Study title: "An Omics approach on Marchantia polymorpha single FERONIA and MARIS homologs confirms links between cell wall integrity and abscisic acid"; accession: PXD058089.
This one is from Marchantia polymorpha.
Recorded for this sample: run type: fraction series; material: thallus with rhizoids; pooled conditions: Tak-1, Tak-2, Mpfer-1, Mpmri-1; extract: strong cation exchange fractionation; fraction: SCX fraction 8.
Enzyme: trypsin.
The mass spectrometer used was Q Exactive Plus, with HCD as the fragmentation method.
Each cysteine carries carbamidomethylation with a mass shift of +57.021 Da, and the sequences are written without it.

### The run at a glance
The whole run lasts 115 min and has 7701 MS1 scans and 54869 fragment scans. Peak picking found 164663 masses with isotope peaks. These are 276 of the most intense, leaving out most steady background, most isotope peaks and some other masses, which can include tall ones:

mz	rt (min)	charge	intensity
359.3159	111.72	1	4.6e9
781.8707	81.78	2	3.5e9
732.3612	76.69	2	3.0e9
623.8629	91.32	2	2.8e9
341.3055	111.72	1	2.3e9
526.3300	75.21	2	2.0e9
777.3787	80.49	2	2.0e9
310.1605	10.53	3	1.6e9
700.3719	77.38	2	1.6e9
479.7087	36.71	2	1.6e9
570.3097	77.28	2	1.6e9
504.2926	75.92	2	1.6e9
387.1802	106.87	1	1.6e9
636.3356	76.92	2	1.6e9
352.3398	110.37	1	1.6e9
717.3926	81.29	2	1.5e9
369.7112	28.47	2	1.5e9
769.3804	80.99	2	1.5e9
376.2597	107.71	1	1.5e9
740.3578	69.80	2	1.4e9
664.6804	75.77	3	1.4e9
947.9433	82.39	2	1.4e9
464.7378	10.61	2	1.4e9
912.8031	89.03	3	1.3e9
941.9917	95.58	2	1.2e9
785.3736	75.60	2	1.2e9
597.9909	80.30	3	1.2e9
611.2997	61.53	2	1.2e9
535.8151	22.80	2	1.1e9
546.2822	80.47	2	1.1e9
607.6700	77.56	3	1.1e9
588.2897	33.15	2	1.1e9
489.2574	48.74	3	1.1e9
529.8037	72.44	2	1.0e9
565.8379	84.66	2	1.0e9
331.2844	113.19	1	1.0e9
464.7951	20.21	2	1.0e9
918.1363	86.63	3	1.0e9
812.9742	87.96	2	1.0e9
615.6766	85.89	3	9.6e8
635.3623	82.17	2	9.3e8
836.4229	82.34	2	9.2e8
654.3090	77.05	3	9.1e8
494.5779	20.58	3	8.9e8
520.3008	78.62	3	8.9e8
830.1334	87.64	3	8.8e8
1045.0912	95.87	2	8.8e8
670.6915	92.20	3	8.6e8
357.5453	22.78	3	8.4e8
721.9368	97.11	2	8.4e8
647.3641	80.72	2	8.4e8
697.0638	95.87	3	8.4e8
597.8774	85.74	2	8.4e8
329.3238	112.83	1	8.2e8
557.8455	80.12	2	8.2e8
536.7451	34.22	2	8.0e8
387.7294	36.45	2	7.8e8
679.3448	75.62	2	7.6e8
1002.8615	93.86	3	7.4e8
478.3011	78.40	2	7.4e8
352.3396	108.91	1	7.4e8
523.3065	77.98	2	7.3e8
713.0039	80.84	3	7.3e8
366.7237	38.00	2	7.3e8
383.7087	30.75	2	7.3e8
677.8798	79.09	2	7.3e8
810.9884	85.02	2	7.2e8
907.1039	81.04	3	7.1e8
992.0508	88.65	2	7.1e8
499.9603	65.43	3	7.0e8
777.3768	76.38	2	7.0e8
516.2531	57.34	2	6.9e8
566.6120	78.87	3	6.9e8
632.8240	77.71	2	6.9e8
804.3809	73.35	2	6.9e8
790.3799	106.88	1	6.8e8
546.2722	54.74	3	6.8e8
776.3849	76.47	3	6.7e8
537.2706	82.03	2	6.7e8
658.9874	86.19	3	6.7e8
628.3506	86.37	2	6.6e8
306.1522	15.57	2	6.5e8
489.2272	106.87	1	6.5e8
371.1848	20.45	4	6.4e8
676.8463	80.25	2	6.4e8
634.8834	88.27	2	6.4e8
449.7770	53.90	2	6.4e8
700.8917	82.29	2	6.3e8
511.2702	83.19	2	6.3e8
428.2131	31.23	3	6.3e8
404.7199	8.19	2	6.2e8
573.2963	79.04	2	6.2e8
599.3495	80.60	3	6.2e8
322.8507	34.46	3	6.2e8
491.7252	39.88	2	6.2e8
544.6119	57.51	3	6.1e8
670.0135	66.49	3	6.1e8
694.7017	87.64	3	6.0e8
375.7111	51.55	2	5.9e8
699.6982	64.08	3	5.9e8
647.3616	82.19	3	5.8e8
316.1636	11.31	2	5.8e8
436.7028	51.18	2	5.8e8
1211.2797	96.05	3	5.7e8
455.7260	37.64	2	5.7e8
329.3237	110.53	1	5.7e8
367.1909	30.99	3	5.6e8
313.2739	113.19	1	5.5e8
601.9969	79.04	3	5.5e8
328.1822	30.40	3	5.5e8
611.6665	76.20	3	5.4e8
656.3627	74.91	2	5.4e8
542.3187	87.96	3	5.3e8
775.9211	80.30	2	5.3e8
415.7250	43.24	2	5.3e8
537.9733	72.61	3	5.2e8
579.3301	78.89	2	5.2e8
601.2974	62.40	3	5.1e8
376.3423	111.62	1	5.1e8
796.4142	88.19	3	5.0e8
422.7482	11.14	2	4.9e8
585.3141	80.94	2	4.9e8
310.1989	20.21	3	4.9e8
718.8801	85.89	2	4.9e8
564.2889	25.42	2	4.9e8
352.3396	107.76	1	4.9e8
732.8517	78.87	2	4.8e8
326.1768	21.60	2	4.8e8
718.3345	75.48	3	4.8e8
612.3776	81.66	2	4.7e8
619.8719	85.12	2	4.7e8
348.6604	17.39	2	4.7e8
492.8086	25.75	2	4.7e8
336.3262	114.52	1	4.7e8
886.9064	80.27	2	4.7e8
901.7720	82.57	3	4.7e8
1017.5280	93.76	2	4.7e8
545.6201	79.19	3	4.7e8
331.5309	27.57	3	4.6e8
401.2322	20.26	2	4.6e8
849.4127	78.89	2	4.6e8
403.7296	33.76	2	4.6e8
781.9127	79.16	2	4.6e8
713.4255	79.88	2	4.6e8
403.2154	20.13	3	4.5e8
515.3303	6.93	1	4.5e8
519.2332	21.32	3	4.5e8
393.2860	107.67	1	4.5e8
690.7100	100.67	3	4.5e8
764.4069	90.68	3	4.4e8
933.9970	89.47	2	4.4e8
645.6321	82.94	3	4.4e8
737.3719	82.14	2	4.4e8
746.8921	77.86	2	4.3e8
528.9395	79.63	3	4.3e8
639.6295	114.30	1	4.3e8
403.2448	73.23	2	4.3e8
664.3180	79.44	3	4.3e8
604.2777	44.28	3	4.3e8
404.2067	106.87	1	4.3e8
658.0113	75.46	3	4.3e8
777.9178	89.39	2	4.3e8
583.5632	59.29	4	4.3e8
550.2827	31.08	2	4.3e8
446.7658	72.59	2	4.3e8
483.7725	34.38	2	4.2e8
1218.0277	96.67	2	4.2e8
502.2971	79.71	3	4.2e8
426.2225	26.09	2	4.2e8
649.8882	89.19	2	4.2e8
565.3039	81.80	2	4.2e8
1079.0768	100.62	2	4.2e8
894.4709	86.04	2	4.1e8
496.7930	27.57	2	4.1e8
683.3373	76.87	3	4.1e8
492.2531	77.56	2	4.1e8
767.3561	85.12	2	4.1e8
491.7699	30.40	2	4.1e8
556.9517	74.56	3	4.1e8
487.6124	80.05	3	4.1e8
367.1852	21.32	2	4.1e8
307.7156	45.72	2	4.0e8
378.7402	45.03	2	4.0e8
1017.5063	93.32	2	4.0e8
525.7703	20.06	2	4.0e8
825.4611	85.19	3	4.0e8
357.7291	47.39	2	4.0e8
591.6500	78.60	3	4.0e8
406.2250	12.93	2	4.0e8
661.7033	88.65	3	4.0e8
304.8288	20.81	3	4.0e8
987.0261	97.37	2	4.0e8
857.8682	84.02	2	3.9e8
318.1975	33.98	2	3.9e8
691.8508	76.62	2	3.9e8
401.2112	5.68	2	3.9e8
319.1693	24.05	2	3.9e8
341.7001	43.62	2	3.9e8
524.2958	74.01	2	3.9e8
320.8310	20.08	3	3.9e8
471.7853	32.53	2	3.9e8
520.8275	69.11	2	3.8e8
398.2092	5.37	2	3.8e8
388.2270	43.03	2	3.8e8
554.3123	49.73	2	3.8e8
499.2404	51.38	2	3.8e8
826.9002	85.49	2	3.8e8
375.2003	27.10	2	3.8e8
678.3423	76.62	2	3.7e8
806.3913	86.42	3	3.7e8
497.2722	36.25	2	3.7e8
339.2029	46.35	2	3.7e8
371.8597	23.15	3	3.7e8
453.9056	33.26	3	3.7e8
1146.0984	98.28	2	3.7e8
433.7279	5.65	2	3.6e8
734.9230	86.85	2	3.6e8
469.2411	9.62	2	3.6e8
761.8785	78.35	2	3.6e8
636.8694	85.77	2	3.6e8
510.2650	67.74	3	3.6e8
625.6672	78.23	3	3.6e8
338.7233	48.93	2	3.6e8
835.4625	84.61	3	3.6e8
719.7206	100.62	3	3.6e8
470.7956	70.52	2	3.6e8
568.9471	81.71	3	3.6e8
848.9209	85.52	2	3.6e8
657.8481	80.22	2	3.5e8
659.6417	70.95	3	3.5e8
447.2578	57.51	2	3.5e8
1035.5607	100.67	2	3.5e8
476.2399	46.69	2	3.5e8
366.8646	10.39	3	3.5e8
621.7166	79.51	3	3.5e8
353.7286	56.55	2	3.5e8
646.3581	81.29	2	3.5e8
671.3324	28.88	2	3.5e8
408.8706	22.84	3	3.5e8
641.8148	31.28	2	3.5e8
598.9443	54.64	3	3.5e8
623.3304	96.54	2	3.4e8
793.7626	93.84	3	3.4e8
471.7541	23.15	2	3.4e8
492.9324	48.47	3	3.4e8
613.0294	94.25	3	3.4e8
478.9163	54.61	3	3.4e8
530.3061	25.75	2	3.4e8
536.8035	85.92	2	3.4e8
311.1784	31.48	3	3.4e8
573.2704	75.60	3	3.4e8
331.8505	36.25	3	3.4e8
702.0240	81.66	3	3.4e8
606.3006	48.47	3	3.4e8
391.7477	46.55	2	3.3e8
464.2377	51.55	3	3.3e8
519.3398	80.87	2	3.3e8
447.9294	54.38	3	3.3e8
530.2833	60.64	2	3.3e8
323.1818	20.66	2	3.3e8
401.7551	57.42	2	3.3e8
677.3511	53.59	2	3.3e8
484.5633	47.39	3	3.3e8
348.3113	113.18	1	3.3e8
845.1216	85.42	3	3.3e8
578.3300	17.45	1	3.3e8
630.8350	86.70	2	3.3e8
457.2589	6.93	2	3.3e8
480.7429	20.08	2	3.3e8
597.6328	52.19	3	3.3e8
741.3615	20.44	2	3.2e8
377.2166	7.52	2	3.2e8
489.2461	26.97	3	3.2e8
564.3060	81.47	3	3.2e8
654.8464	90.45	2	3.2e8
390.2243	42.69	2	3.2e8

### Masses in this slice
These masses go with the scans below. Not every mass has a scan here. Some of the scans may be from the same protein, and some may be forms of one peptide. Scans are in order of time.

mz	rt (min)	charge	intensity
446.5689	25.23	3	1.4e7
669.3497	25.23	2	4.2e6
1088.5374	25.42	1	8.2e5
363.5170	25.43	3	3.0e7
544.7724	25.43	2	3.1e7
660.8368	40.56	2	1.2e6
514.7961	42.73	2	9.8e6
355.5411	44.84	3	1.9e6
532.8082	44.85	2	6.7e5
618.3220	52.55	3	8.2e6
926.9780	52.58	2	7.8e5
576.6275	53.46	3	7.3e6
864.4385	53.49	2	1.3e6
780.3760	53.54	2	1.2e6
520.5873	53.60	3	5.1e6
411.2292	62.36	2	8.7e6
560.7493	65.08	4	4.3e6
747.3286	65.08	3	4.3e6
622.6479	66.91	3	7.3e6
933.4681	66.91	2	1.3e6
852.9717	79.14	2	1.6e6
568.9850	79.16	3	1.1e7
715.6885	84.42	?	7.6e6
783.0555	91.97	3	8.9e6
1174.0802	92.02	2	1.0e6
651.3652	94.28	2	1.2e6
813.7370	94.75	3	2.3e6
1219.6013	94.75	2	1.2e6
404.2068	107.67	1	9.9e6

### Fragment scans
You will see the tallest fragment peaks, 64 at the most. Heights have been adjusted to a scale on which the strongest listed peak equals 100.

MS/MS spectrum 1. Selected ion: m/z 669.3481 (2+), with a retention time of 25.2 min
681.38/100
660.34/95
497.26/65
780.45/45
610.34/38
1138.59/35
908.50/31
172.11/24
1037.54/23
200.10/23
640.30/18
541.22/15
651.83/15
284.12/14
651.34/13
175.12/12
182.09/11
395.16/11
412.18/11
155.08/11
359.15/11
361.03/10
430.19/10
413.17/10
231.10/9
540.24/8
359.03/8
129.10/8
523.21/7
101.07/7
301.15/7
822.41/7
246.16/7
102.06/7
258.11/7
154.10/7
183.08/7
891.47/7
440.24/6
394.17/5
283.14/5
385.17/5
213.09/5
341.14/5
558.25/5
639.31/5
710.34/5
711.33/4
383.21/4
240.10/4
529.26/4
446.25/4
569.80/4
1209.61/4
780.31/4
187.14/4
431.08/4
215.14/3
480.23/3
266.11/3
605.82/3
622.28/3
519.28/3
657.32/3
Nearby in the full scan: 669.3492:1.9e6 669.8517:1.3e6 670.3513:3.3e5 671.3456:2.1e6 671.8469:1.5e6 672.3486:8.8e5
Interpretation: QATEQVAIGGHAR
Probability: 99%
Competing matches: none
From: NAD(+) diphosphatase (Mp_1g00430, A0AAF6AJY5)
Peaks accounted for: 175.12 is y_1 | 246.16 is y_2 | 383.21 is y_3 | 440.24 is y_4 | 497.26 is y_5 | 610.34 is y_6 | 681.38 is y_7 | 780.45 is y_8 | 908.50 is y_9 | 1037.54 is y_10 | 519.28 is y_10^2 | 1138.59 is y_11 | 569.80 is y_11^2 | 200.10 is b_2 | 301.15 is b_3 | 430.19 is b_4 | 558.25 is b_5 | 657.32 is b_6 | 480.23 is y_5-NH3 | 891.47 is y_9-NH3 | 446.25 is y_9-NH3^2 | 182.09 is b_2-H2O | 183.08 is b_2-NH3 | 283.14 is b_3-H2O | 284.12 is b_3-NH3 | 412.18 is b_4-H2O | 413.17 is b_4-NH3 | 540.24 is b_5-H2O | 541.22 is b_5-NH3 | 639.31 is b_6-H2O | 640.30 is b_6-NH3 | 710.34 is b_7-H2O | 711.33 is b_7-NH3 | 101.07 is a_1 | 172.11 is a_2 | 660.34 is prec-H2O^2 | 213.09 is int. TE-H2O | 231.10 is int. TE | 240.10 is int. EQ-H2O | 258.11 is int. EQ | 341.14 is int. TEQ-H2O | 359.15 is int. TEQ | 102.06 is imm(E)

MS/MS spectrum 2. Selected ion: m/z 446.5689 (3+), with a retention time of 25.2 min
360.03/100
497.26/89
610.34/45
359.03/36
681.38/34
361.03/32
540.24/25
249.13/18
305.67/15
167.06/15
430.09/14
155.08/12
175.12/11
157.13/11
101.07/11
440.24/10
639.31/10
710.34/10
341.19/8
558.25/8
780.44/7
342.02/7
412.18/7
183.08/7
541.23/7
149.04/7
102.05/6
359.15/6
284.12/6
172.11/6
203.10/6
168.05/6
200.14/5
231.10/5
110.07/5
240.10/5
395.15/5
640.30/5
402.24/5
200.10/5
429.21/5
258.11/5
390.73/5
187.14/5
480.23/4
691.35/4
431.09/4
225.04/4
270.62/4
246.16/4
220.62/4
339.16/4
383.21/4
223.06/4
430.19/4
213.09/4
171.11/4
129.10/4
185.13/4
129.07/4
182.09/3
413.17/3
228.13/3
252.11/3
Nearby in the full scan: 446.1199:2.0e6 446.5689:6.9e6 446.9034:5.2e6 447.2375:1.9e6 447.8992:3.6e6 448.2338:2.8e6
Same neutral mass as scan 1, in a different charge state and at about the same time. Recurring here: scan 1's y_1, y_2, y_3, y_4, y_5, y_6, y_7 and y_8.
Interpretation: QATEQVAIGGHAR
Probability: 99%
Competing matches: none
From: NAD(+) diphosphatase (Mp_1g00430, A0AAF6AJY5)
Peaks accounted for: 175.12 is y_1 | 246.16 is y_2 | 383.21 is y_3 | 440.24 is y_4 | 220.62 is y_4^2 | 497.26 is y_5 | 249.13 is y_5^2 | 610.34 is y_6 | 305.67 is y_6^2 | 681.38 is y_7 | 341.19 is y_7^2 | 780.44 is y_8 | 390.73 is y_8^2 | 200.10 is b_2 | 430.19 is b_4 | 558.25 is b_5 | 480.23 is y_5-NH3 | 182.09 is b_2-H2O | 183.08 is b_2-NH3 | 284.12 is b_3-NH3 | 412.18 is b_4-H2O | 540.24 is b_5-H2O | 639.31 is b_6-H2O | 710.34 is b_7-H2O | 101.07 is a_1 | 172.11 is a_2 | 157.13 is int. AI-CO | 171.11 is int. VA | 185.13 is int. AI | 200.14 is int. QV-CO | 203.10 is int. TE-CO | 213.09 is int. TE-H2O | 228.13 is int. QV | 231.10 is int. TE | 240.10 is int. EQ-H2O | 252.11 is int. GGH | 258.11 is int. EQ | 359.15 is int. TEQ | 102.05 is imm(E) | 110.07 is imm(H)

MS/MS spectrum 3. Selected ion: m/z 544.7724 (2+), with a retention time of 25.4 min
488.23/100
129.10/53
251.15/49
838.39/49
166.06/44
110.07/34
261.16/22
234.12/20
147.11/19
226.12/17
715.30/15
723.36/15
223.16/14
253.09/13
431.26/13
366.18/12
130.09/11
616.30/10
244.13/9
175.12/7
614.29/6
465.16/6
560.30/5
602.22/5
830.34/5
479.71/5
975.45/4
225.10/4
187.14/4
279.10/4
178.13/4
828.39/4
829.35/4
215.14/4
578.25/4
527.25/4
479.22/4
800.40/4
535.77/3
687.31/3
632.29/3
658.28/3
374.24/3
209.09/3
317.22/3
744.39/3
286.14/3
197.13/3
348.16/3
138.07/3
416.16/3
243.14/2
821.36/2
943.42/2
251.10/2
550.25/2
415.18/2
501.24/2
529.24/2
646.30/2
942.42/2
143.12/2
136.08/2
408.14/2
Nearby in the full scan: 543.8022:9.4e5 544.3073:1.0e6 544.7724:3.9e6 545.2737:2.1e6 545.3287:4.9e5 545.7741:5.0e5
Interpretation: IHDYEGLNK
Probability: 99%
Competing matches: none
From: Alcohol dehydrogenase 4 (Mp_4g17380, A0AAF6BAU6)
Peaks accounted for: 147.11 is y_1 | 261.16 is y_2 | 374.24 is y_3 | 431.26 is y_4 | 560.30 is y_5 | 723.36 is y_6 | 838.39 is y_7 | 975.45 is y_8 | 488.23 is y_8^2 | 251.15 is b_2 | 366.18 is b_3 | 529.24 is b_4 | 658.28 is b_5 | 715.30 is b_6 | 828.39 is b_7 | 942.42 is b_8 | 129.10 is y_1-H2O | 130.09 is y_1-NH3 | 243.14 is y_2-H2O | 244.13 is y_2-NH3 | 821.36 is y_7-NH3 | 479.22 is y_8-H2O^2 | 479.71 is y_8-NH3^2 | 348.16 is b_3-H2O | 223.16 is a_2 | 687.31 is a_6 | 800.40 is a_7 | 535.77 is prec-H2O^2 | 225.10 is int. HD-CO | 251.10 is int. DY-CO | 253.09 is int. HD | 279.10 is int. DY | 408.14 is int. DYE | 416.16 is int. HDY | 465.16 is int. DYEG | 110.07 is imm(H) | 136.08 is imm(Y)

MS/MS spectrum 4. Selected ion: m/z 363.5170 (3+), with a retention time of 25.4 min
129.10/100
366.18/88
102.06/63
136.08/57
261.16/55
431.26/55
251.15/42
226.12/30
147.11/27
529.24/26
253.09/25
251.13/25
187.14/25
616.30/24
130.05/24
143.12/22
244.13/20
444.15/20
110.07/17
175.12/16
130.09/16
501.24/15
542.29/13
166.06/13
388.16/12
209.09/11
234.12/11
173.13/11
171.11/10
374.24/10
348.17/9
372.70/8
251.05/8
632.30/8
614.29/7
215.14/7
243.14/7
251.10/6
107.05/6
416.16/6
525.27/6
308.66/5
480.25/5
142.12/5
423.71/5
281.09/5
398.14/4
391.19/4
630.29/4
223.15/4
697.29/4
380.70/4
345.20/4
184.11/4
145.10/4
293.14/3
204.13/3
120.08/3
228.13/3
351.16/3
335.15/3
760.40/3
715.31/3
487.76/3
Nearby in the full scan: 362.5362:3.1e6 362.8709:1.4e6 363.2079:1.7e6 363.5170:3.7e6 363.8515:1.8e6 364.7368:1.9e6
Same neutral mass as scan 3, at another charge and at about the same time. Recurring here: scan 3's b_2, b_3, b_4, b_6, y_1, y_2, y_3 and y_4.
Interpretation: IHDYEGLNK
Probability: 99%
Competing matches: none
From: Alcohol dehydrogenase 4 (Mp_4g17380, A0AAF6BAU6)
Peaks accounted for: 147.11 is y_1 | 261.16 is y_2 | 374.24 is y_3 | 431.26 is y_4 | 251.15 is b_2 | 366.18 is b_3 | 529.24 is b_4 | 715.31 is b_6 | 129.10 is y_1-H2O | 130.09 is y_1-NH3 | 243.14 is y_2-H2O | 244.13 is y_2-NH3 | 542.29 is y_5-H2O | 348.17 is b_3-H2O | 697.29 is b_6-H2O | 223.15 is a_2 | 501.24 is a_4 | 143.12 is int. GL-CO | 171.11 is int. GL | 228.13 is int. LN | 253.09 is int. HD | 416.16 is int. HDY | 102.06 is imm(E) | 110.07 is imm(H) | 136.08 is imm(Y)

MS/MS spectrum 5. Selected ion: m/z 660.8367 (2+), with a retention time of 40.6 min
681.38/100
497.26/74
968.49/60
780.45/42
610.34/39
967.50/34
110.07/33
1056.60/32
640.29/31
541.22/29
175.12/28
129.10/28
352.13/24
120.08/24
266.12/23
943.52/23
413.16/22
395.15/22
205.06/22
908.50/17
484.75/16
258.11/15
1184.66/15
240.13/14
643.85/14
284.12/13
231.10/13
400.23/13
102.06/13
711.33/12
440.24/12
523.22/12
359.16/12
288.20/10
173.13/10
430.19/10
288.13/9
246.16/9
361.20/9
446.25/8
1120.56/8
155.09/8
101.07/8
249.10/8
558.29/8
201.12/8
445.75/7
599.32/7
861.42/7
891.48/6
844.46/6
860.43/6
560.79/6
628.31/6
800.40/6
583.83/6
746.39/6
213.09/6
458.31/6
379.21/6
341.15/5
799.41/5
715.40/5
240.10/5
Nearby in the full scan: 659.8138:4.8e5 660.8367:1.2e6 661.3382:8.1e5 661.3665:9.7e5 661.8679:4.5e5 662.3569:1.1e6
Against scan 1, this peptide measures about 17.02 Da lighter. Recurring here: that scan's y_1, y_2, y_4, y_5, y_6, y_7, y_8 and y_9. Shifted by that mass: scan 1's b_3 to 284.12, b_4 to 413.16, b_5 to 541.22, b_6 to 640.29.
Interpretation: [Gln->pyro-Glu]-QATEQVAIGGHAR
Probability: 99%
Competing matches: none
From: NAD(+) diphosphatase (Mp_1g00430, A0AAF6AJY5)
Peaks accounted for: 175.12 is y_1 | 246.16 is y_2 | 440.24 is y_4 | 497.26 is y_5 | 610.34 is y_6 | 681.38 is y_7 | 780.45 is y_8 | 908.50 is y_9 | 284.12 is b_3 | 413.16 is b_4 | 541.22 is b_5 | 640.29 is b_6 | 711.33 is b_7 | 891.48 is y_9-NH3 | 446.25 is y_9-NH3^2 | 560.79 is y_11-H2O^2 | 395.15 is b_4-H2O | 523.22 is b_5-H2O | 213.09 is int. TE-H2O | 231.10 is int. TE | 240.10 is int. EQ-H2O | 258.11 is int. EQ | 266.12 is int. GHA | 359.16 is int. TEQ | 430.19 is int. ATEQ | 101.07 is imm(Q) | 102.06 is imm(E) | 110.07 is imm(H)

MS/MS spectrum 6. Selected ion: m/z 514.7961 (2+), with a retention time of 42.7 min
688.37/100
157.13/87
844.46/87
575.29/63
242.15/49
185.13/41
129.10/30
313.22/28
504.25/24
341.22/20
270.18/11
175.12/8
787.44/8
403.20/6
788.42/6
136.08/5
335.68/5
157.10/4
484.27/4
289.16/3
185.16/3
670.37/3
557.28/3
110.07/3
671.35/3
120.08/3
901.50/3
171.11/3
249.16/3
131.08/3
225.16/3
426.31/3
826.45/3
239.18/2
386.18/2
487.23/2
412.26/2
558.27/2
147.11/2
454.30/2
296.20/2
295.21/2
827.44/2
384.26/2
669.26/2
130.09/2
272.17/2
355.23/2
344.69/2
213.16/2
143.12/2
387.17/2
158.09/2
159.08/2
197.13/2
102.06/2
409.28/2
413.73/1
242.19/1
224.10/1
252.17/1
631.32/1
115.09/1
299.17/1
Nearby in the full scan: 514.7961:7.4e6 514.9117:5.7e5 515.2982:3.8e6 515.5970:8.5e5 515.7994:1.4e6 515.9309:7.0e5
Interpretation: AIGVLATNGGR
Probability: 99%
Competing matches: none
From: Alcohol dehydrogenase 4 (Mp_4g17380, A0AAF6BAU6)
Peaks accounted for: 175.12 is y_1 | 289.16 is y_3 | 403.20 is y_4 | 504.25 is y_5 | 575.29 is y_6 | 688.37 is y_7 | 344.69 is y_7^2 | 787.44 is y_8 | 844.46 is y_9 | 185.13 is b_2 | 242.15 is b_3 | 341.22 is b_4 | 454.30 is b_5 | 158.09 is y_1-NH3 | 386.18 is y_4-NH3 | 487.23 is y_5-NH3 | 557.28 is y_6-H2O | 558.27 is y_6-NH3 | 670.37 is y_7-H2O | 671.35 is y_7-NH3 | 335.68 is y_7-H2O^2 | 826.45 is y_9-H2O | 827.44 is y_9-NH3 | 413.73 is y_9-H2O^2 | 157.13 is a_2 | 313.22 is a_4 | 426.31 is a_5 | 129.10 is int. GV-CO | 143.12 is int. IG-CO | 157.10 is int. GV | 171.11 is int. IG | 185.16 is int. VL-CO | 213.16 is int. VL | 270.18 is int. IGV

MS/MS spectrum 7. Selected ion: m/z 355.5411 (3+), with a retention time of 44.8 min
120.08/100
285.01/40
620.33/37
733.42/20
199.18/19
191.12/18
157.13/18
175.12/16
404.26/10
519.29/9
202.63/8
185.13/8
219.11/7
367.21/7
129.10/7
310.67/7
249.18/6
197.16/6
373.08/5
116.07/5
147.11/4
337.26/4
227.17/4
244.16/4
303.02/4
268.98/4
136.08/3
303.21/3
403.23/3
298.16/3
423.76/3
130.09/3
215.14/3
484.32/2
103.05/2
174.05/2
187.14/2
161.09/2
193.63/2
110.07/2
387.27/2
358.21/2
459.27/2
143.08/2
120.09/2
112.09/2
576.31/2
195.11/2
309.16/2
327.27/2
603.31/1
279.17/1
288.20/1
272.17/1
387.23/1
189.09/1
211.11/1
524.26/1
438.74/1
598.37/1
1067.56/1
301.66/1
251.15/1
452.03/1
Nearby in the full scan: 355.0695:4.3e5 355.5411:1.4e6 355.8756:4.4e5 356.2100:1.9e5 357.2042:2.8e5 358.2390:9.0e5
Interpretation: FAIITDTKR
Probability: 99%
Competing matches: none
From: Alcohol dehydrogenase 4 (Mp_4g17380, A0AAF6BAU6)
Peaks accounted for: 175.12 is y_1 | 303.21 is y_2 | 404.26 is y_3 | 202.63 is y_3^2 | 519.29 is y_4 | 620.33 is y_5 | 310.67 is y_5^2 | 733.42 is y_6 | 367.21 is y_6^2 | 423.76 is y_7^2 | 459.27 is y_8^2 | 219.11 is b_2 | 387.23 is y_3-NH3 | 193.63 is y_3-H2O^2 | 603.31 is y_5-NH3 | 358.21 is y_6-H2O^2 | 191.12 is a_2 | 157.13 is int. AI-CO | 185.13 is int. AI | 187.14 is int. IT-CO | 199.18 is int. II-CO | 215.14 is int. IT | 227.17 is int. II | 112.09 is imm(R-NH3) | 120.08 is imm(F)

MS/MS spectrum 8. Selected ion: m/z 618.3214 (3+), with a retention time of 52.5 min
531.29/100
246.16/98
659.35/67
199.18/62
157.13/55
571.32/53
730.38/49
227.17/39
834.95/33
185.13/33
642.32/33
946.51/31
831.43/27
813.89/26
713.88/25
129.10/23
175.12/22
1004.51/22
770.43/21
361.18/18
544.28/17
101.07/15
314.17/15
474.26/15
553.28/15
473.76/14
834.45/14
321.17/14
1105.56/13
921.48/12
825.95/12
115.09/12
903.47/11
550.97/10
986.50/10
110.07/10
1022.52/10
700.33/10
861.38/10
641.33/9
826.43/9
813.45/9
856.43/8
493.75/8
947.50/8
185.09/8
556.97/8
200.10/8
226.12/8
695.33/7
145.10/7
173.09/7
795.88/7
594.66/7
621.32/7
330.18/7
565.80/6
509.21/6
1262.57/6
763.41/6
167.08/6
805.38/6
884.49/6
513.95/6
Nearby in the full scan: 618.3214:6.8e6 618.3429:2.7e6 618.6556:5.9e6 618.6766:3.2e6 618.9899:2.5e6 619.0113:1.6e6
Interpretation: LLVGAHGDASTTAQGLDAR
Probability: 99%
Competing matches: none
From: NAD(+) diphosphatase (Mp_1g00430, A0AAF6AJY5)
Peaks accounted for: 175.12 is y_1 | 246.16 is y_2 | 361.18 is y_3 | 474.26 is y_4 | 531.29 is y_5 | 659.35 is y_6 | 330.18 is y_6^2 | 730.38 is y_7 | 831.43 is y_8 | 700.33 is y_14^2 | 813.89 is y_17^2 | 227.17 is b_2 | 763.41 is b_8 | 834.45 is b_9 | 921.48 is b_10 | 1022.52 is b_11 | 641.33 is y_6-H2O | 642.32 is y_6-NH3 | 321.17 is y_6-H2O^2 | 805.38 is y_17-NH3^2 | 903.47 is b_10-H2O | 1004.51 is b_11-H2O | 1105.56 is b_12-H2O | 553.28 is b_12-H2O^2 | 795.88 is b_17-NH3^2 | 199.18 is a_2 | 145.10 is int. TA-CO | 173.09 is int. TA | 200.10 is int. AQ | 101.07 is imm(Q) | 110.07 is imm(H)
Likely also present: AIELGKEDLANKPEAVR, charge 3, m/z 618.34; its peaks: 185.13 is b_2 | 314.17 is b_3 | 571.32 is y_5 | 856.43 is b_8 | 884.49 is y_8

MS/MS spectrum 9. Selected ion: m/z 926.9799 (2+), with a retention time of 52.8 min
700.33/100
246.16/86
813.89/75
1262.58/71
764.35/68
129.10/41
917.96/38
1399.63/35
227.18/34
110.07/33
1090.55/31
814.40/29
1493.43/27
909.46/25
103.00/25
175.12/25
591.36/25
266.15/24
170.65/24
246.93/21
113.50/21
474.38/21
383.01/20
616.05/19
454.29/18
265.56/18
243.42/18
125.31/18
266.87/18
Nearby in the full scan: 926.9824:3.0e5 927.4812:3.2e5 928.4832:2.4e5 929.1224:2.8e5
The same neutral mass as scan 8, at another charge and at about the same time. Shared peaks include that scan's b_2, y_1, y_2, y_14^2 and y_17^2.
Interpretation: LLVGAHGDASTTAQGLDAR
Probability: 90%
Competing matches: none
From: NAD(+) diphosphatase (Mp_1g00430, A0AAF6AJY5)
Peaks accounted for: 175.12 is y_1 | 246.16 is y_2 | 1090.55 is y_11 | 1262.58 is y_13 | 1399.63 is y_14 | 700.33 is y_14^2 | 764.35 is y_16^2 | 813.89 is y_17^2 | 227.18 is b_2 | 591.36 is b_6 | 814.40 is y_8-NH3 | 917.96 is prec-H2O^2 | 110.07 is imm(H)

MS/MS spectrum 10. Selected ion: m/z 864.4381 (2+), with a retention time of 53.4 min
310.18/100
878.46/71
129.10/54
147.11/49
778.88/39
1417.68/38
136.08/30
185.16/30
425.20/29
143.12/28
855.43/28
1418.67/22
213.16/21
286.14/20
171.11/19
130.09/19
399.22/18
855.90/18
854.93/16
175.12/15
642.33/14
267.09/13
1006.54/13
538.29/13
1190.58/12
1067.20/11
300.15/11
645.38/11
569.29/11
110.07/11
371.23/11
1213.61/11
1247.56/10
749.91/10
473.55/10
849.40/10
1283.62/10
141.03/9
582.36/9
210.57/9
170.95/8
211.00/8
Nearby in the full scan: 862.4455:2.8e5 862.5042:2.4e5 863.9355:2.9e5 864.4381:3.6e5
Interpretation: GISGEYNKPSGVIDYK with an M+1 precursor
Probability: 99%
Competing matches: none
From: MalT-like TPR region domain-containing protein (Mp_1g17440, A0AAF6AR76)
Peaks accounted for: 147.11 is y_1 | 310.18 is y_2 | 425.20 is y_3 | 538.29 is y_4 | 878.46 is y_8 | 642.33 is y_11^2 | 778.88 is y_14^2 | 171.11 is b_2 | 849.40 is b_8 | 1417.68 is b_14 | 129.10 is y_1-H2O | 130.09 is y_1-NH3 | 143.12 is a_2 | 854.93 is prec-H2O^2 | 855.43 is prec-NH3^2 | 185.16 is int. VI-CO | 213.16 is int. VI | 569.29 is int. PSGVID | 136.08 is imm(Y)

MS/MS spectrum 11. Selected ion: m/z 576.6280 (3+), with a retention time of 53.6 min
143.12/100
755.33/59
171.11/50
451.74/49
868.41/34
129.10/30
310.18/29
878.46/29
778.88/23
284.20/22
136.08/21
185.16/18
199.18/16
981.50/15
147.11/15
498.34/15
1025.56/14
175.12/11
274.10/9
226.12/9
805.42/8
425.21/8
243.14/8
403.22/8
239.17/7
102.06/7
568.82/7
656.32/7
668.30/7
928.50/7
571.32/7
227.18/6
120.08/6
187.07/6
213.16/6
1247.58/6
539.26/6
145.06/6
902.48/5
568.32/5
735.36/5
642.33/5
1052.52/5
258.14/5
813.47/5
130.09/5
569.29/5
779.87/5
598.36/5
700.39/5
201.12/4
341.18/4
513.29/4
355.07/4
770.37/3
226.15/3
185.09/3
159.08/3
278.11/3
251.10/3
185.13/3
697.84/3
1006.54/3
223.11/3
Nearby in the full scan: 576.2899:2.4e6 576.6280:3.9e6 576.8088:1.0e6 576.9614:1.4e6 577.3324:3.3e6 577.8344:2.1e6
Interpretation: GISGEYNKPSGVIDYK with an M+1 precursor
Probability: 99%
Competing matches: none
From: MalT-like TPR region domain-containing protein (Mp_1g17440, A0AAF6AR76)
Peaks accounted for: 147.11 is y_1 | 310.18 is y_2 | 425.21 is y_3 | 878.46 is y_8 | 642.33 is y_11^2 | 735.36 is y_13^2 | 778.88 is y_14^2 | 171.11 is b_2 | 258.14 is b_3 | 129.10 is y_1-H2O | 130.09 is y_1-NH3 | 697.84 is y_12-H2O^2 | 770.37 is y_14-NH3^2 | 143.12 is a_2 | 274.10 is int. SGE | 341.18 is int. PSGV | 569.29 is int. PSGVID | 102.06 is imm(E) | 136.08 is imm(Y)

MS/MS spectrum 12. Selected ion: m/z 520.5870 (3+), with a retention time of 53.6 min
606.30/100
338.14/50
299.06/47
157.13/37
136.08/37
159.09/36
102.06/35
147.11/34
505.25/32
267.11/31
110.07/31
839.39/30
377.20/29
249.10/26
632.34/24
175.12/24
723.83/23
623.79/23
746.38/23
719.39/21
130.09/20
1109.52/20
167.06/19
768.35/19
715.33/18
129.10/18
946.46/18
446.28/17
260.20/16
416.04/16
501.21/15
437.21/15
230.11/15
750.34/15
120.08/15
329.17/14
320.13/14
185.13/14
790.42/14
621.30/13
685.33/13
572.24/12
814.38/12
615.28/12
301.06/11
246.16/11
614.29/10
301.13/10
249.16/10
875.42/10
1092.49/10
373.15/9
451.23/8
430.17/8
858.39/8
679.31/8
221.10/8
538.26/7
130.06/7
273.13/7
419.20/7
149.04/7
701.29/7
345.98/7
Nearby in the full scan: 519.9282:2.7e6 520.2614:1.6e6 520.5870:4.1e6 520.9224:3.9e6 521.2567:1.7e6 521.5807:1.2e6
Interpretation: LAEHYAENGEWIK
Probability: 99%
Competing matches: none
From: MalT-like TPR region domain-containing protein (Mp_1g17440, A0AAF6AR76)
Peaks accounted for: 147.11 is y_1 | 260.20 is y_2 | 446.28 is y_3 | 632.34 is y_5 | 746.38 is y_6 | 875.42 is y_7 | 946.46 is y_8 | 1109.52 is y_9 | 623.79 is y_10^2 | 723.83 is y_12^2 | 185.13 is b_2 | 451.23 is b_4 | 614.29 is b_5 | 685.33 is b_6 | 814.38 is b_7 | 129.10 is y_1-H2O | 130.09 is y_1-NH3 | 858.39 is y_7-NH3 | 1092.49 is y_9-NH3 | 615.28 is y_10-NH3^2 | 679.31 is y_11-H2O^2 | 715.33 is y_12-NH3^2 | 157.13 is a_2 | 320.13 is int. AEH-H2O | 338.14 is int. AEH | 373.15 is int. GEW | 430.17 is int. EHY | 501.21 is int. AEHY | 102.06 is imm(E) | 110.07 is imm(H) | 136.08 is imm(Y) | 159.09 is imm(W)

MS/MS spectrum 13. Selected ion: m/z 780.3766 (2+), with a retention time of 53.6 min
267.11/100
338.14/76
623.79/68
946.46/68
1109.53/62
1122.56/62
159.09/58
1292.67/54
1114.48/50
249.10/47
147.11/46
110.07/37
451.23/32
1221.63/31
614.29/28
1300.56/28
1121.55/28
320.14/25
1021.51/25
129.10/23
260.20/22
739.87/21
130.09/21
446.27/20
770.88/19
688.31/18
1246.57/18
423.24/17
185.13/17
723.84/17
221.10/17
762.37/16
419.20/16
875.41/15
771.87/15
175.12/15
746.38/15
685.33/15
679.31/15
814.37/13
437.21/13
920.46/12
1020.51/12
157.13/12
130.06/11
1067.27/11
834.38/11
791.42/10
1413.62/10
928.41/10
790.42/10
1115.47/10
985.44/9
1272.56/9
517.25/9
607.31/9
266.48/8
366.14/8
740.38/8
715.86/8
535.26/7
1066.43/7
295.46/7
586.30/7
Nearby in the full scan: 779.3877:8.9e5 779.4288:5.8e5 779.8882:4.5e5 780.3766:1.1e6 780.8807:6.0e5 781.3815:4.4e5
Same neutral mass as scan 12, in a different charge state and at about the same time. The peaks in common include scan 12's y_2, y_3, y_6, y_7, y_8, y_9, y_10^2 and y_12^2.
Interpretation: LAEHYAENGEWIK
Probability: 99%
Competing matches: none
From: MalT-like TPR region domain-containing protein (Mp_1g17440, A0AAF6AR76)
Peaks accounted for: 147.11 is y_1 | 260.20 is y_2 | 446.27 is y_3 | 746.38 is y_6 | 875.41 is y_7 | 946.46 is y_8 | 1109.53 is y_9 | 1246.57 is y_10 | 623.79 is y_10^2 | 688.31 is y_11^2 | 723.84 is y_12^2 | 185.13 is b_2 | 451.23 is b_4 | 614.29 is b_5 | 685.33 is b_6 | 814.37 is b_7 | 928.41 is b_8 | 985.44 is b_9 | 1114.48 is b_10 | 1300.56 is b_11 | 1413.62 is b_12 | 129.10 is y_1-H2O | 130.09 is y_1-NH3 | 679.31 is y_11-H2O^2 | 157.13 is a_2 | 423.24 is a_4 | 586.30 is a_5 | 1272.56 is a_11 | 771.87 is prec-NH3^2 | 249.10 is int. EH-H2O | 267.11 is int. EH | 320.14 is int. AEH-H2O | 338.14 is int. AEH | 110.07 is imm(H) | 159.09 is imm(W)

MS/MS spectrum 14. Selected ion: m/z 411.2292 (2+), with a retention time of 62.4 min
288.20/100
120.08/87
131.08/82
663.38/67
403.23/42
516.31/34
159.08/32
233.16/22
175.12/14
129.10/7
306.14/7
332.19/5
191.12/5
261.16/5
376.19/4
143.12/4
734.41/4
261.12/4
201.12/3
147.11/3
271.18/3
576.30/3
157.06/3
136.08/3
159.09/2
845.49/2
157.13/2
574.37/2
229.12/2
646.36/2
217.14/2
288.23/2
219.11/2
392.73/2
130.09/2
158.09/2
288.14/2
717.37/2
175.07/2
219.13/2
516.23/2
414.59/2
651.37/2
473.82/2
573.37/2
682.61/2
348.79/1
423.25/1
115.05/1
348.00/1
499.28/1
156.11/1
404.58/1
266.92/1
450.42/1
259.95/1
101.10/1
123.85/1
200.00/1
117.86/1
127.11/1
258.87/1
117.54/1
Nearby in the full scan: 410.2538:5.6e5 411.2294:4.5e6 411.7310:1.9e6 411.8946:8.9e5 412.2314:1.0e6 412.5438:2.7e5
Interpretation: SAFIDLR
Probability: 99%
Competing matches: none
From: NAD(+) diphosphatase (Mp_1g00430, A0AAF6AJY5)
Peaks accounted for: 175.12 is y_1 | 288.20 is y_2 | 403.23 is y_3 | 516.31 is y_4 | 663.38 is y_5 | 332.19 is y_5^2 | 734.41 is y_6 | 159.08 is b_2 | 306.14 is b_3 | 158.09 is y_1-NH3 | 271.18 is y_2-NH3 | 499.28 is y_4-NH3 | 288.14 is b_3-H2O | 131.08 is a_2 | 191.12 is int. AF-CO | 201.12 is int. ID-CO | 219.11 is int. AF | 229.12 is int. ID | 233.16 is int. FI-CO | 261.16 is int. FI | 376.19 is int. FID | 120.08 is imm(F)

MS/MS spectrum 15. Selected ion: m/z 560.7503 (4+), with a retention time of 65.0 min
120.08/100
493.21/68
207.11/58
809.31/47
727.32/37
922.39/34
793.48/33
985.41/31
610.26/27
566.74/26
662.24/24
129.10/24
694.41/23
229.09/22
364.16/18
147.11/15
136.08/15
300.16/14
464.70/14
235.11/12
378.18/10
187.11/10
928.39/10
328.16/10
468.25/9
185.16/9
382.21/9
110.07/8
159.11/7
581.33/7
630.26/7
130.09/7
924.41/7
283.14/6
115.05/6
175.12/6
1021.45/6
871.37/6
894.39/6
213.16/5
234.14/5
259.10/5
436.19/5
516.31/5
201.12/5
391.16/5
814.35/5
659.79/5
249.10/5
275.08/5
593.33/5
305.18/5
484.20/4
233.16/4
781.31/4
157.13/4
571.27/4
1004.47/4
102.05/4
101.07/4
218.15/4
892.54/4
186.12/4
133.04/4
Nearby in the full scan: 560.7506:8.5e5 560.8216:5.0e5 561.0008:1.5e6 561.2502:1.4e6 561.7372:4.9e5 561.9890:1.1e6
Interpretation: KEECDFIVSFGGGSPHDCAK
Probability: 99%
Competing matches: none
From: Alcohol dehydrogenase 4 (Mp_4g17380, A0AAF6BAU6)
Peaks accounted for: 147.11 is y_1 | 218.15 is y_2 | 378.18 is y_3 | 493.21 is y_4 | 630.26 is y_5 | 727.32 is y_6 | 364.16 is y_6^2 | 814.35 is y_7 | 871.37 is y_8 | 436.19 is y_8^2 | 928.39 is y_9 | 464.70 is y_9^2 | 985.41 is y_10 | 566.74 is y_11^2 | 610.26 is y_12^2 | 659.79 is y_13^2 | 662.24 is b_5 | 809.31 is b_6 | 922.39 is b_7 | 129.10 is y_1-H2O | 130.09 is y_1-NH3 | 201.12 is y_2-NH3 | 484.20 is y_10-H2O^2 | 781.31 is a_6 | 115.05 is int. GG | 159.11 is int. VS-CO | 185.16 is int. IV-CO | 187.11 is int. VS | 207.11 is int. SF-CO | 213.16 is int. IV | 235.11 is int. SF | 259.10 is int. GGGS | 102.05 is imm(E) | 110.07 is imm(H) | 120.08 is imm(F) | 133.04 is imm(C(cam))

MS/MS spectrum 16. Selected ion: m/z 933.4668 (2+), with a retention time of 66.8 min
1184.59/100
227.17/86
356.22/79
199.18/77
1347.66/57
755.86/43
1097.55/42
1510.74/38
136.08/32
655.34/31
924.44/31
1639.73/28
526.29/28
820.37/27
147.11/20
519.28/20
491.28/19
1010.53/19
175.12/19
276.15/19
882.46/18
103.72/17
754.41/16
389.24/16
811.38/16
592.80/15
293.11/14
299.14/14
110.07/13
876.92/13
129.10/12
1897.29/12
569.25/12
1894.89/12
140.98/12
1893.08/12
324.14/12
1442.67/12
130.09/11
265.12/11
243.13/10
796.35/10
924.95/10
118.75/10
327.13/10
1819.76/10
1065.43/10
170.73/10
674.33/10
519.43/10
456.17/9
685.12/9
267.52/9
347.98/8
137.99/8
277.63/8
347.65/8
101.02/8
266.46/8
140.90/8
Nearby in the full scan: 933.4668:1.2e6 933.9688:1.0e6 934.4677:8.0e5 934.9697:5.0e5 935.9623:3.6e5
Interpretation: LLEYYSSQQVEHLEK
Probability: 99%
Competing matches: none
From: MalT-like TPR region domain-containing protein (Mp_1g17440, A0AAF6AR76)
Peaks accounted for: 147.11 is y_1 | 276.15 is y_2 | 389.24 is y_3 | 526.29 is y_4 | 655.34 is y_5 | 754.41 is y_6 | 882.46 is y_7 | 1010.53 is y_8 | 1097.55 is y_9 | 1184.59 is y_10 | 592.80 is y_10^2 | 1347.66 is y_11 | 674.33 is y_11^2 | 755.86 is y_12^2 | 1639.73 is y_13 | 820.37 is y_13^2 | 876.92 is y_14^2 | 227.17 is b_2 | 356.22 is b_3 | 519.28 is b_4 | 129.10 is y_1-H2O | 130.09 is y_1-NH3 | 811.38 is y_13-H2O^2 | 199.18 is a_2 | 491.28 is a_4 | 924.95 is prec-NH3^2 | 243.13 is int. LE | 265.12 is int. EY-CO | 293.11 is int. EY | 299.14 is int. YY-CO | 327.13 is int. YY | 569.25 is int. LEYY | 110.07 is imm(H) | 136.08 is imm(Y)

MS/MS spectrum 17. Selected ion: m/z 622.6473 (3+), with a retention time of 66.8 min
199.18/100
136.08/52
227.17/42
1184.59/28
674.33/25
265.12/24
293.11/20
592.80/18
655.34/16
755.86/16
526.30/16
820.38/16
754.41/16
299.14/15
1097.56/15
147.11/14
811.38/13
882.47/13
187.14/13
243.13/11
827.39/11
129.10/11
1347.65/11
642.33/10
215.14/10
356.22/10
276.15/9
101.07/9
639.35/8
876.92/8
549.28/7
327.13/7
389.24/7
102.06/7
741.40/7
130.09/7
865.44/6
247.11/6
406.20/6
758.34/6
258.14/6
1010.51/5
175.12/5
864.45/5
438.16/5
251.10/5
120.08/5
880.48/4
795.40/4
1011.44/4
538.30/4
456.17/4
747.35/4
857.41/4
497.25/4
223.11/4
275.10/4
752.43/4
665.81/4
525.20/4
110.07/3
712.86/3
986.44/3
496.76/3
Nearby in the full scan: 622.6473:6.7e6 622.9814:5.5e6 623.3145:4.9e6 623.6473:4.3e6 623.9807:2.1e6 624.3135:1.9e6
The same neutral mass as scan 16, in a different charge state and at about the same time. Recurring here: that scan's y_9, y_10, y_10^2, y_11, y_11^2, y_12^2, y_13^2 and y_14^2.
Interpretation: LLEYYSSQQVEHLEK
Probability: 99%
Competing matches: none
From: MalT-like TPR region domain-containing protein (Mp_1g17440, A0AAF6AR76)
Peaks accounted for: 147.11 is y_1 | 276.15 is y_2 | 389.24 is y_3 | 526.30 is y_4 | 655.34 is y_5 | 754.41 is y_6 | 882.47 is y_7 | 1097.56 is y_9 | 549.28 is y_9^2 | 1184.59 is y_10 | 592.80 is y_10^2 | 1347.65 is y_11 | 674.33 is y_11^2 | 755.86 is y_12^2 | 820.38 is y_13^2 | 876.92 is y_14^2 | 227.17 is b_2 | 356.22 is b_3 | 129.10 is y_1-H2O | 130.09 is y_1-NH3 | 258.14 is y_2-H2O | 864.45 is y_7-H2O | 865.44 is y_7-NH3 | 496.76 is y_8-H2O^2 | 497.25 is y_8-NH3^2 | 665.81 is y_11-NH3^2 | 747.35 is y_12-NH3^2 | 811.38 is y_13-H2O^2 | 199.18 is a_2 | 215.14 is int. LE-CO | 223.11 is int. YS-CO | 243.13 is int. LE | 251.10 is int. YS | 265.12 is int. EY-CO | 275.10 is int. EY-H2O | 293.11 is int. EY | 299.14 is int. YY-CO | 327.13 is int. YY | 438.16 is int. EYY-H2O | 456.17 is int. EYY | 101.07 is imm(Q) | 102.06 is imm(E) | 110.07 is imm(H) | 136.08 is imm(Y)

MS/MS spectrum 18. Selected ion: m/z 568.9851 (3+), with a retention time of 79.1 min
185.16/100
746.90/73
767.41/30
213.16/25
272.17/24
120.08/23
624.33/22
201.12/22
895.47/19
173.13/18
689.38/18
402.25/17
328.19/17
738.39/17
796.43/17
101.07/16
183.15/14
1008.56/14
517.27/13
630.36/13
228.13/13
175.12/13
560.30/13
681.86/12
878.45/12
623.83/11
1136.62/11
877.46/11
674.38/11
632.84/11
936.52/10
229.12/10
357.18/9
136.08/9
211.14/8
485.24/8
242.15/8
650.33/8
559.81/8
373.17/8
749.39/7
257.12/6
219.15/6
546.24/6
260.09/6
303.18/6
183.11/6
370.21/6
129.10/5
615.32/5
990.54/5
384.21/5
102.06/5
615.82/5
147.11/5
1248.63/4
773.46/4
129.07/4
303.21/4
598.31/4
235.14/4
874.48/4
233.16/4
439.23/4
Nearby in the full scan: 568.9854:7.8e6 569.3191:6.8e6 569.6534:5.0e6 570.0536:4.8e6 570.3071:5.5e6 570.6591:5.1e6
Interpretation: LVDLQQLQHLDVQR
Probability: 99%
Competing matches: none
From: C3H1-type domain-containing protein (AXG93_3943s1020, A0A176WE42)
Peaks accounted for: 175.12 is y_1 | 303.18 is y_2 | 402.25 is y_3 | 517.27 is y_4 | 630.36 is y_5 | 767.41 is y_6 | 384.21 is y_6^2 | 895.47 is y_7 | 1008.56 is y_8 | 1136.62 is y_9 | 632.84 is y_10^2 | 689.38 is y_11^2 | 746.90 is y_12^2 | 796.43 is y_13^2 | 213.16 is b_2 | 328.19 is b_3 | 877.46 is y_7-H2O | 878.45 is y_7-NH3 | 439.23 is y_7-H2O^2 | 990.54 is y_8-H2O | 559.81 is y_9-H2O^2 | 560.30 is y_9-NH3^2 | 623.83 is y_10-H2O^2 | 624.33 is y_10-NH3^2 | 738.39 is y_12-NH3^2 | 185.16 is a_2 | 201.12 is int. DL-CO | 228.13 is int. VQ | 229.12 is int. DL | 242.15 is int. LQ | 257.12 is int. QQ | 357.18 is int. DLQ | 370.21 is int. LQQ | 485.24 is int. DLQQ | 101.07 is imm(Q)

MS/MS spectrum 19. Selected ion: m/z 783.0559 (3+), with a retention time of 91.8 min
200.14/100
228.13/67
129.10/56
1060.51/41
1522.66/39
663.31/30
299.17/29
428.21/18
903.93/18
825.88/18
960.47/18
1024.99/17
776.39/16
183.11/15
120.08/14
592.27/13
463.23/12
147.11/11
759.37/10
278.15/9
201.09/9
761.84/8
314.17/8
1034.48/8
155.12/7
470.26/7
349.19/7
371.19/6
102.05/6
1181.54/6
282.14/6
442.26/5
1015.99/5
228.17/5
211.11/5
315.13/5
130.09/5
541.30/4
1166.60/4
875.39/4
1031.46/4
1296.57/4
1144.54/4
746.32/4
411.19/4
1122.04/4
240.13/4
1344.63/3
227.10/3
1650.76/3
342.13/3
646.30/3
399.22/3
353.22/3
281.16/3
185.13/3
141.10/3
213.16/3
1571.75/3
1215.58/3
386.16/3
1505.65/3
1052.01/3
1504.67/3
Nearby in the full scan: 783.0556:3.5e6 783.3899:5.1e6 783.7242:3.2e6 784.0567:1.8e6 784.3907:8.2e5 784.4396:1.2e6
Interpretation: NLAELGVKPEDFEELAENAMK
Probability: 99%
Competing matches: none
From: Alcohol dehydrogenase 4 (Mp_4g17380, A0AAF6BAU6)
Peaks accounted for: 147.11 is y_1 | 278.15 is y_2 | 349.19 is y_3 | 463.23 is y_4 | 592.27 is y_5 | 663.31 is y_6 | 776.39 is y_7 | 1034.48 is y_9 | 1181.54 is y_10 | 1296.57 is y_11 | 1522.66 is y_13 | 761.84 is y_13^2 | 1650.76 is y_14 | 825.88 is y_14^2 | 903.93 is y_16^2 | 960.47 is y_17^2 | 1024.99 is y_18^2 | 1060.51 is y_19^2 | 228.13 is b_2 | 299.17 is b_3 | 428.21 is b_4 | 541.30 is b_5 | 1166.60 is b_11 | 1571.75 is b_14 | 129.10 is y_1-H2O | 130.09 is y_1-NH3 | 759.37 is y_7-NH3 | 1015.99 is y_18-H2O^2 | 211.11 is b_2-NH3 | 281.16 is b_3-H2O | 282.14 is b_3-NH3 | 411.19 is b_4-NH3 | 200.14 is a_2 | 185.13 is int. LA | 201.09 is int. AE | 227.10 is int. PE | 314.17 is int. LAE | 315.13 is int. AEN | 342.13 is int. PED | 371.19 is int. AELG | 386.16 is int. AENA | 399.22 is int. ELGV | 102.05 is imm(E) | 120.08 is imm(F)

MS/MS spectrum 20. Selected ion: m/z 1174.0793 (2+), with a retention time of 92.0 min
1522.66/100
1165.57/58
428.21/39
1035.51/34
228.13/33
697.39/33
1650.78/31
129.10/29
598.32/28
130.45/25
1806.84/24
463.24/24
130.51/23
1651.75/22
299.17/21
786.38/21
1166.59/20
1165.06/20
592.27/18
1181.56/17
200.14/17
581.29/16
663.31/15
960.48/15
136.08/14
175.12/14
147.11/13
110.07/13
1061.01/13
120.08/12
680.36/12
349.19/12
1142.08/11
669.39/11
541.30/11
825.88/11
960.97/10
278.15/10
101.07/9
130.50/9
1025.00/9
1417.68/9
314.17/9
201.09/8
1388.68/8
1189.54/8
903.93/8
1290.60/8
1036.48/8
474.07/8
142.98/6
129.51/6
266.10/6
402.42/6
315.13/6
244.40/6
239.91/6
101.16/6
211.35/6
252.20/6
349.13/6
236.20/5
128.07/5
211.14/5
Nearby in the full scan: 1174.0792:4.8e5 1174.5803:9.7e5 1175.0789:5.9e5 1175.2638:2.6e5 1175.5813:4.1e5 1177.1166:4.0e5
Same neutral mass as scan 19, at another charge and at about the same time. The peaks in common include scan 19's y_6, y_10, y_13, y_14, y_14^2, y_16^2, y_17^2 and y_18^2.
Interpretation: NLAELGVKPEDFEELAENAMK
Probability: 99%
Competing matches: none
From: Alcohol dehydrogenase 4 (Mp_4g17380, A0AAF6BAU6)
Peaks accounted for: 147.11 is y_1 | 278.15 is y_2 | 349.19 is y_3 | 463.24 is y_4 | 592.27 is y_5 | 663.31 is y_6 | 1181.56 is y_10 | 1522.66 is y_13 | 1650.78 is y_14 | 825.88 is y_14^2 | 1806.84 is y_16 | 903.93 is y_16^2 | 960.48 is y_17^2 | 1025.00 is y_18^2 | 228.13 is b_2 | 299.17 is b_3 | 428.21 is b_4 | 541.30 is b_5 | 598.32 is b_6 | 697.39 is b_7 | 1166.59 is b_11 | 786.38 is b_14^2 | 1035.51 is b_19^2 | 129.10 is y_1-H2O | 581.29 is b_6-NH3 | 680.36 is b_7-NH3 | 200.14 is a_2 | 669.39 is a_7 | 1165.06 is prec-H2O^2 | 1165.57 is prec-NH3^2 | 201.09 is int. AE | 314.17 is int. LAE | 315.13 is int. AEN | 120.08 is imm(F)

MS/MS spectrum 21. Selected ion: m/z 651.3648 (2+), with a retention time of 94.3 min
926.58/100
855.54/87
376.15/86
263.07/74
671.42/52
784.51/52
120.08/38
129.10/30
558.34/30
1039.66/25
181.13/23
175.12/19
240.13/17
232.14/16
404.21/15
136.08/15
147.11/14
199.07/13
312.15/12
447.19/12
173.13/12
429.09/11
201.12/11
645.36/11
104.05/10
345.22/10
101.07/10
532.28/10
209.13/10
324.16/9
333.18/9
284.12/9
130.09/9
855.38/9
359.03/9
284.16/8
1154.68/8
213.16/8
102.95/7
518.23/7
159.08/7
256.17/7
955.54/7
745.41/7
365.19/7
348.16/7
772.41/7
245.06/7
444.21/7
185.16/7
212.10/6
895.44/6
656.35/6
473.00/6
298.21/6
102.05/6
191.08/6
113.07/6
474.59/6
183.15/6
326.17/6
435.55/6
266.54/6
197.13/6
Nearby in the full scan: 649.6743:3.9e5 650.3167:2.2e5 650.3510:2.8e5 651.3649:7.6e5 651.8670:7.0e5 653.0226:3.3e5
Interpretation: M[Oxidation]DLAALLNVLGR
Probability: 99%
Competing matches: none
From: MalT-like TPR region domain-containing protein (Mp_1g17440, A0AAF6AR76)
Peaks accounted for: 175.12 is y_1 | 232.14 is y_2 | 345.22 is y_3 | 558.34 is y_5 | 671.42 is y_6 | 784.51 is y_7 | 855.54 is y_8 | 926.58 is y_9 | 1039.66 is y_10 | 1154.68 is y_11 | 263.07 is b_2 | 376.15 is b_3 | 447.19 is b_4 | 518.23 is b_5 | 199.07 is b_2-CH4SO | 245.06 is b_2-H2O | 312.15 is b_3-CH4SO | 348.16 is a_3 | 185.16 is int. VL-CO | 213.16 is int. VL | 256.17 is int. LAA | 298.21 is int. ALL | 104.05 is imm(M)

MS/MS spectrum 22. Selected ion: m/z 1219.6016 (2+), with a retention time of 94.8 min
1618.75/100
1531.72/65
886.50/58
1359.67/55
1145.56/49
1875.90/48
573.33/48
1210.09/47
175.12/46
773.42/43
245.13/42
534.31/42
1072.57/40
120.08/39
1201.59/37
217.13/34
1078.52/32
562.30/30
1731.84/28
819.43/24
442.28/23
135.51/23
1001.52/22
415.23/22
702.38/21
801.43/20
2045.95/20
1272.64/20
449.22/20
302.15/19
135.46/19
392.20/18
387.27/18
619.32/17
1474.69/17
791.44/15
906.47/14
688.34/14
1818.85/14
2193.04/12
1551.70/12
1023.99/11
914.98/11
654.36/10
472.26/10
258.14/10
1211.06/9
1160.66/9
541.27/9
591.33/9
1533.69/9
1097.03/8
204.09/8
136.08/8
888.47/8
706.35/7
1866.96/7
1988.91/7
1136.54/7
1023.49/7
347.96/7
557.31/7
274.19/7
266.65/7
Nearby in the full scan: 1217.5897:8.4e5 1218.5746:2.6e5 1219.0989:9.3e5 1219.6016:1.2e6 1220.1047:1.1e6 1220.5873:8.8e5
Interpretation: FPFGLGSLSGDSAEADLAEGELVR with an M+1 precursor
Probability: 99%
Competing matches: none
From: NAD(+) diphosphatase (Mp_1g00430, A0AAF6AJY5)
Peaks accounted for: 175.12 is y_1 | 274.19 is y_2 | 387.27 is y_3 | 573.33 is y_5 | 702.38 is y_6 | 773.42 is y_7 | 886.50 is y_8 | 1001.52 is y_9 | 1072.57 is y_10 | 1201.59 is y_11 | 1272.64 is y_12 | 1359.67 is y_13 | 1474.69 is y_14 | 1531.72 is y_15 | 1618.75 is y_16 | 1731.84 is y_17 | 1818.85 is y_18 | 1875.90 is y_19 | 1023.49 is y_21^2 | 2193.04 is y_22 | 1097.03 is y_22^2 | 1145.56 is y_23^2 | 245.13 is b_2 | 392.20 is b_3 | 449.22 is b_4 | 562.30 is b_5 | 619.32 is b_6 | 706.35 is b_7 | 819.43 is b_8 | 906.47 is b_9 | 1078.52 is b_11 | 1551.70 is b_16 | 1136.54 is y_23-H2O^2 | 688.34 is b_7-H2O | 801.43 is b_8-H2O | 888.47 is b_9-H2O | 1533.69 is b_16-H2O | 217.13 is a_2 | 534.31 is a_5 | 591.33 is a_6 | 791.44 is a_8 | 1210.09 is prec-H2O^2 | 258.14 is int. LGS | 302.15 is int. PFG | 415.23 is int. PFGL | 120.08 is imm(F)

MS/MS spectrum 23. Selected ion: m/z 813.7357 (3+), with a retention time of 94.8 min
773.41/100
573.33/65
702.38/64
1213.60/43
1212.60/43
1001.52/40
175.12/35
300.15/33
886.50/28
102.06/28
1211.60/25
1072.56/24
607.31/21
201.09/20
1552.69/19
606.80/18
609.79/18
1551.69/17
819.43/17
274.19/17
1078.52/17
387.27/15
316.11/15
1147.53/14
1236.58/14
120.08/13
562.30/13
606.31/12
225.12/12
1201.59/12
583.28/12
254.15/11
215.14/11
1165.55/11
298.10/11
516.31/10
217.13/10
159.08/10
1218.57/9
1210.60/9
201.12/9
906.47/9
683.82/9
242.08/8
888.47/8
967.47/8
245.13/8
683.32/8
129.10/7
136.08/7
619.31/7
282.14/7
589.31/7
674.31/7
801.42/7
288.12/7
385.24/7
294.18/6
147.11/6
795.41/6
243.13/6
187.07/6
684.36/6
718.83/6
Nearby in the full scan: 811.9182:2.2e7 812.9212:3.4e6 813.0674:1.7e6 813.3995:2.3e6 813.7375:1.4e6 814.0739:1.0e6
Interpretation: FPFGLGSLSGDSAEADLAEGELVR with an M+2 precursor
Probability: 95%
Competing matches: none
From: NAD(+) diphosphatase (Mp_1g00430, A0AAF6AJY5)
Peaks accounted for: 175.12 is y_1 | 274.19 is y_2 | 387.27 is y_3 | 516.31 is y_4 | 573.33 is y_5 | 702.38 is y_6 | 773.41 is y_7 | 886.50 is y_8 | 1001.52 is y_9 | 1072.56 is y_10 | 1201.59 is y_11 | 245.13 is b_2 | 562.30 is b_5 | 819.43 is b_8 | 906.47 is b_9 | 1078.52 is b_11 | 1165.55 is b_12 | 1236.58 is b_13 | 1551.69 is b_16 | 801.42 is b_8-H2O | 1147.53 is b_12-H2O | 1218.57 is b_13-H2O | 217.13 is a_2 | 159.08 is int. SA | 187.07 is int. AD | 201.09 is int. AE | 201.12 is int. SL | 215.14 is int. EL-CO | 225.12 is int. EL-H2O | 243.13 is int. EL | 288.12 is int. SAE | 298.10 is int. EAD-H2O | 300.15 is int. ADL | 316.11 is int. EAD | 102.06 is imm(E) | 120.08 is imm(F) | 1552.69 is b_16 iso1

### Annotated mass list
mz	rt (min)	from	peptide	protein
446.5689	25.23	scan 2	QATEQVAIGGHAR	NAD(+) diphosphatase (A0AAF6AJY5)
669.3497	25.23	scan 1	QATEQVAIGGHAR	NAD(+) diphosphatase (A0AAF6AJY5)
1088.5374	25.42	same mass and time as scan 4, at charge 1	IHDYEGLNK	Alcohol dehydrogenase 4 (A0AAF6BAU6)
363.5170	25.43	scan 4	IHDYEGLNK	Alcohol dehydrogenase 4 (A0AAF6BAU6)
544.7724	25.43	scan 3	IHDYEGLNK	Alcohol dehydrogenase 4 (A0AAF6BAU6)
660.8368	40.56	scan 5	[Gln->pyro-Glu]-QATEQVAIGGHAR	NAD(+) diphosphatase (A0AAF6AJY5)
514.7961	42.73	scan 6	AIGVLATNGGR	Alcohol dehydrogenase 4 (A0AAF6BAU6)
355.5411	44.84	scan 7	FAIITDTKR	Alcohol dehydrogenase 4 (A0AAF6BAU6)
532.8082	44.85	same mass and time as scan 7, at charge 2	FAIITDTKR	Alcohol dehydrogenase 4 (A0AAF6BAU6)
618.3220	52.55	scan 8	LLVGAHGDASTTAQGLDAR	NAD(+) diphosphatase (A0AAF6AJY5)
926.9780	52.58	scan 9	LLVGAHGDASTTAQGLDAR	NAD(+) diphosphatase (A0AAF6AJY5)
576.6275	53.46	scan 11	GISGEYNKPSGVIDYK with an M+1 precursor	MalT-like TPR region domain-containing protein (A0AAF6AR76)
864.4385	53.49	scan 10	GISGEYNKPSGVIDYK with an M+1 precursor	MalT-like TPR region domain-containing protein (A0AAF6AR76)
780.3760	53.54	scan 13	LAEHYAENGEWIK	MalT-like TPR region domain-containing protein (A0AAF6AR76)
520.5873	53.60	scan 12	LAEHYAENGEWIK	MalT-like TPR region domain-containing protein (A0AAF6AR76)
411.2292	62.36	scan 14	SAFIDLR	NAD(+) diphosphatase (A0AAF6AJY5)
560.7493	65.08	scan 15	KEECDFIVSFGGGSPHDCAK	Alcohol dehydrogenase 4 (A0AAF6BAU6)
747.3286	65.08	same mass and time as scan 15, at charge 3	KEECDFIVSFGGGSPHDCAK	Alcohol dehydrogenase 4 (A0AAF6BAU6)
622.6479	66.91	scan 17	LLEYYSSQQVEHLEK	MalT-like TPR region domain-containing protein (A0AAF6AR76)
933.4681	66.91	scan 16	LLEYYSSQQVEHLEK	MalT-like TPR region domain-containing protein (A0AAF6AR76)
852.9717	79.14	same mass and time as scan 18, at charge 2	LVDLQQLQHLDVQR	C3H1-type domain-containing protein (A0A176WE42)
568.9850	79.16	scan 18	LVDLQQLQHLDVQR	C3H1-type domain-containing protein (A0A176WE42)
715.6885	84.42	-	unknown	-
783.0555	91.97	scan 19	NLAELGVKPEDFEELAENAMK	Alcohol dehydrogenase 4 (A0AAF6BAU6)
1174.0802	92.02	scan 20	NLAELGVKPEDFEELAENAMK	Alcohol dehydrogenase 4 (A0AAF6BAU6)
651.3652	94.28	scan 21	M[Oxidation]DLAALLNVLGR	MalT-like TPR region domain-containing protein (A0AAF6AR76)
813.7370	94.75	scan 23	FPFGLGSLSGDSAEADLAEGELVR with an M+2 precursor	NAD(+) diphosphatase (A0AAF6AJY5)
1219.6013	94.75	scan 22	FPFGLGSLSGDSAEADLAEGELVR with an M+1 precursor	NAD(+) diphosphatase (A0AAF6AJY5)
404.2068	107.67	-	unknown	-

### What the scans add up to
- Scans 1, 2, 5, 8, 9, 14, 22 and 23: 4 peptides of NAD(+) diphosphatase (Mp_1g00430, A0AAF6AJY5). These scans cover residues 86-109, 134-152, 175-181 and 193-205 of its 425 residues.
- Scans 3, 4, 6, 7, 15, 19 and 20: 5 peptides of Alcohol dehydrogenase 4 (Mp_4g17380, A0AAF6BAU6). These scans cover residues 197-236, 260-268 and 450-470 of its 496 residues.
- Scans 10, 11, 12, 13, 16, 17 and 21: 4 peptides of MalT-like TPR region domain-containing protein (Mp_1g17440, A0AAF6AR76). These scans cover residues 100-115, 453-464 and 482-509 of its 657 residues.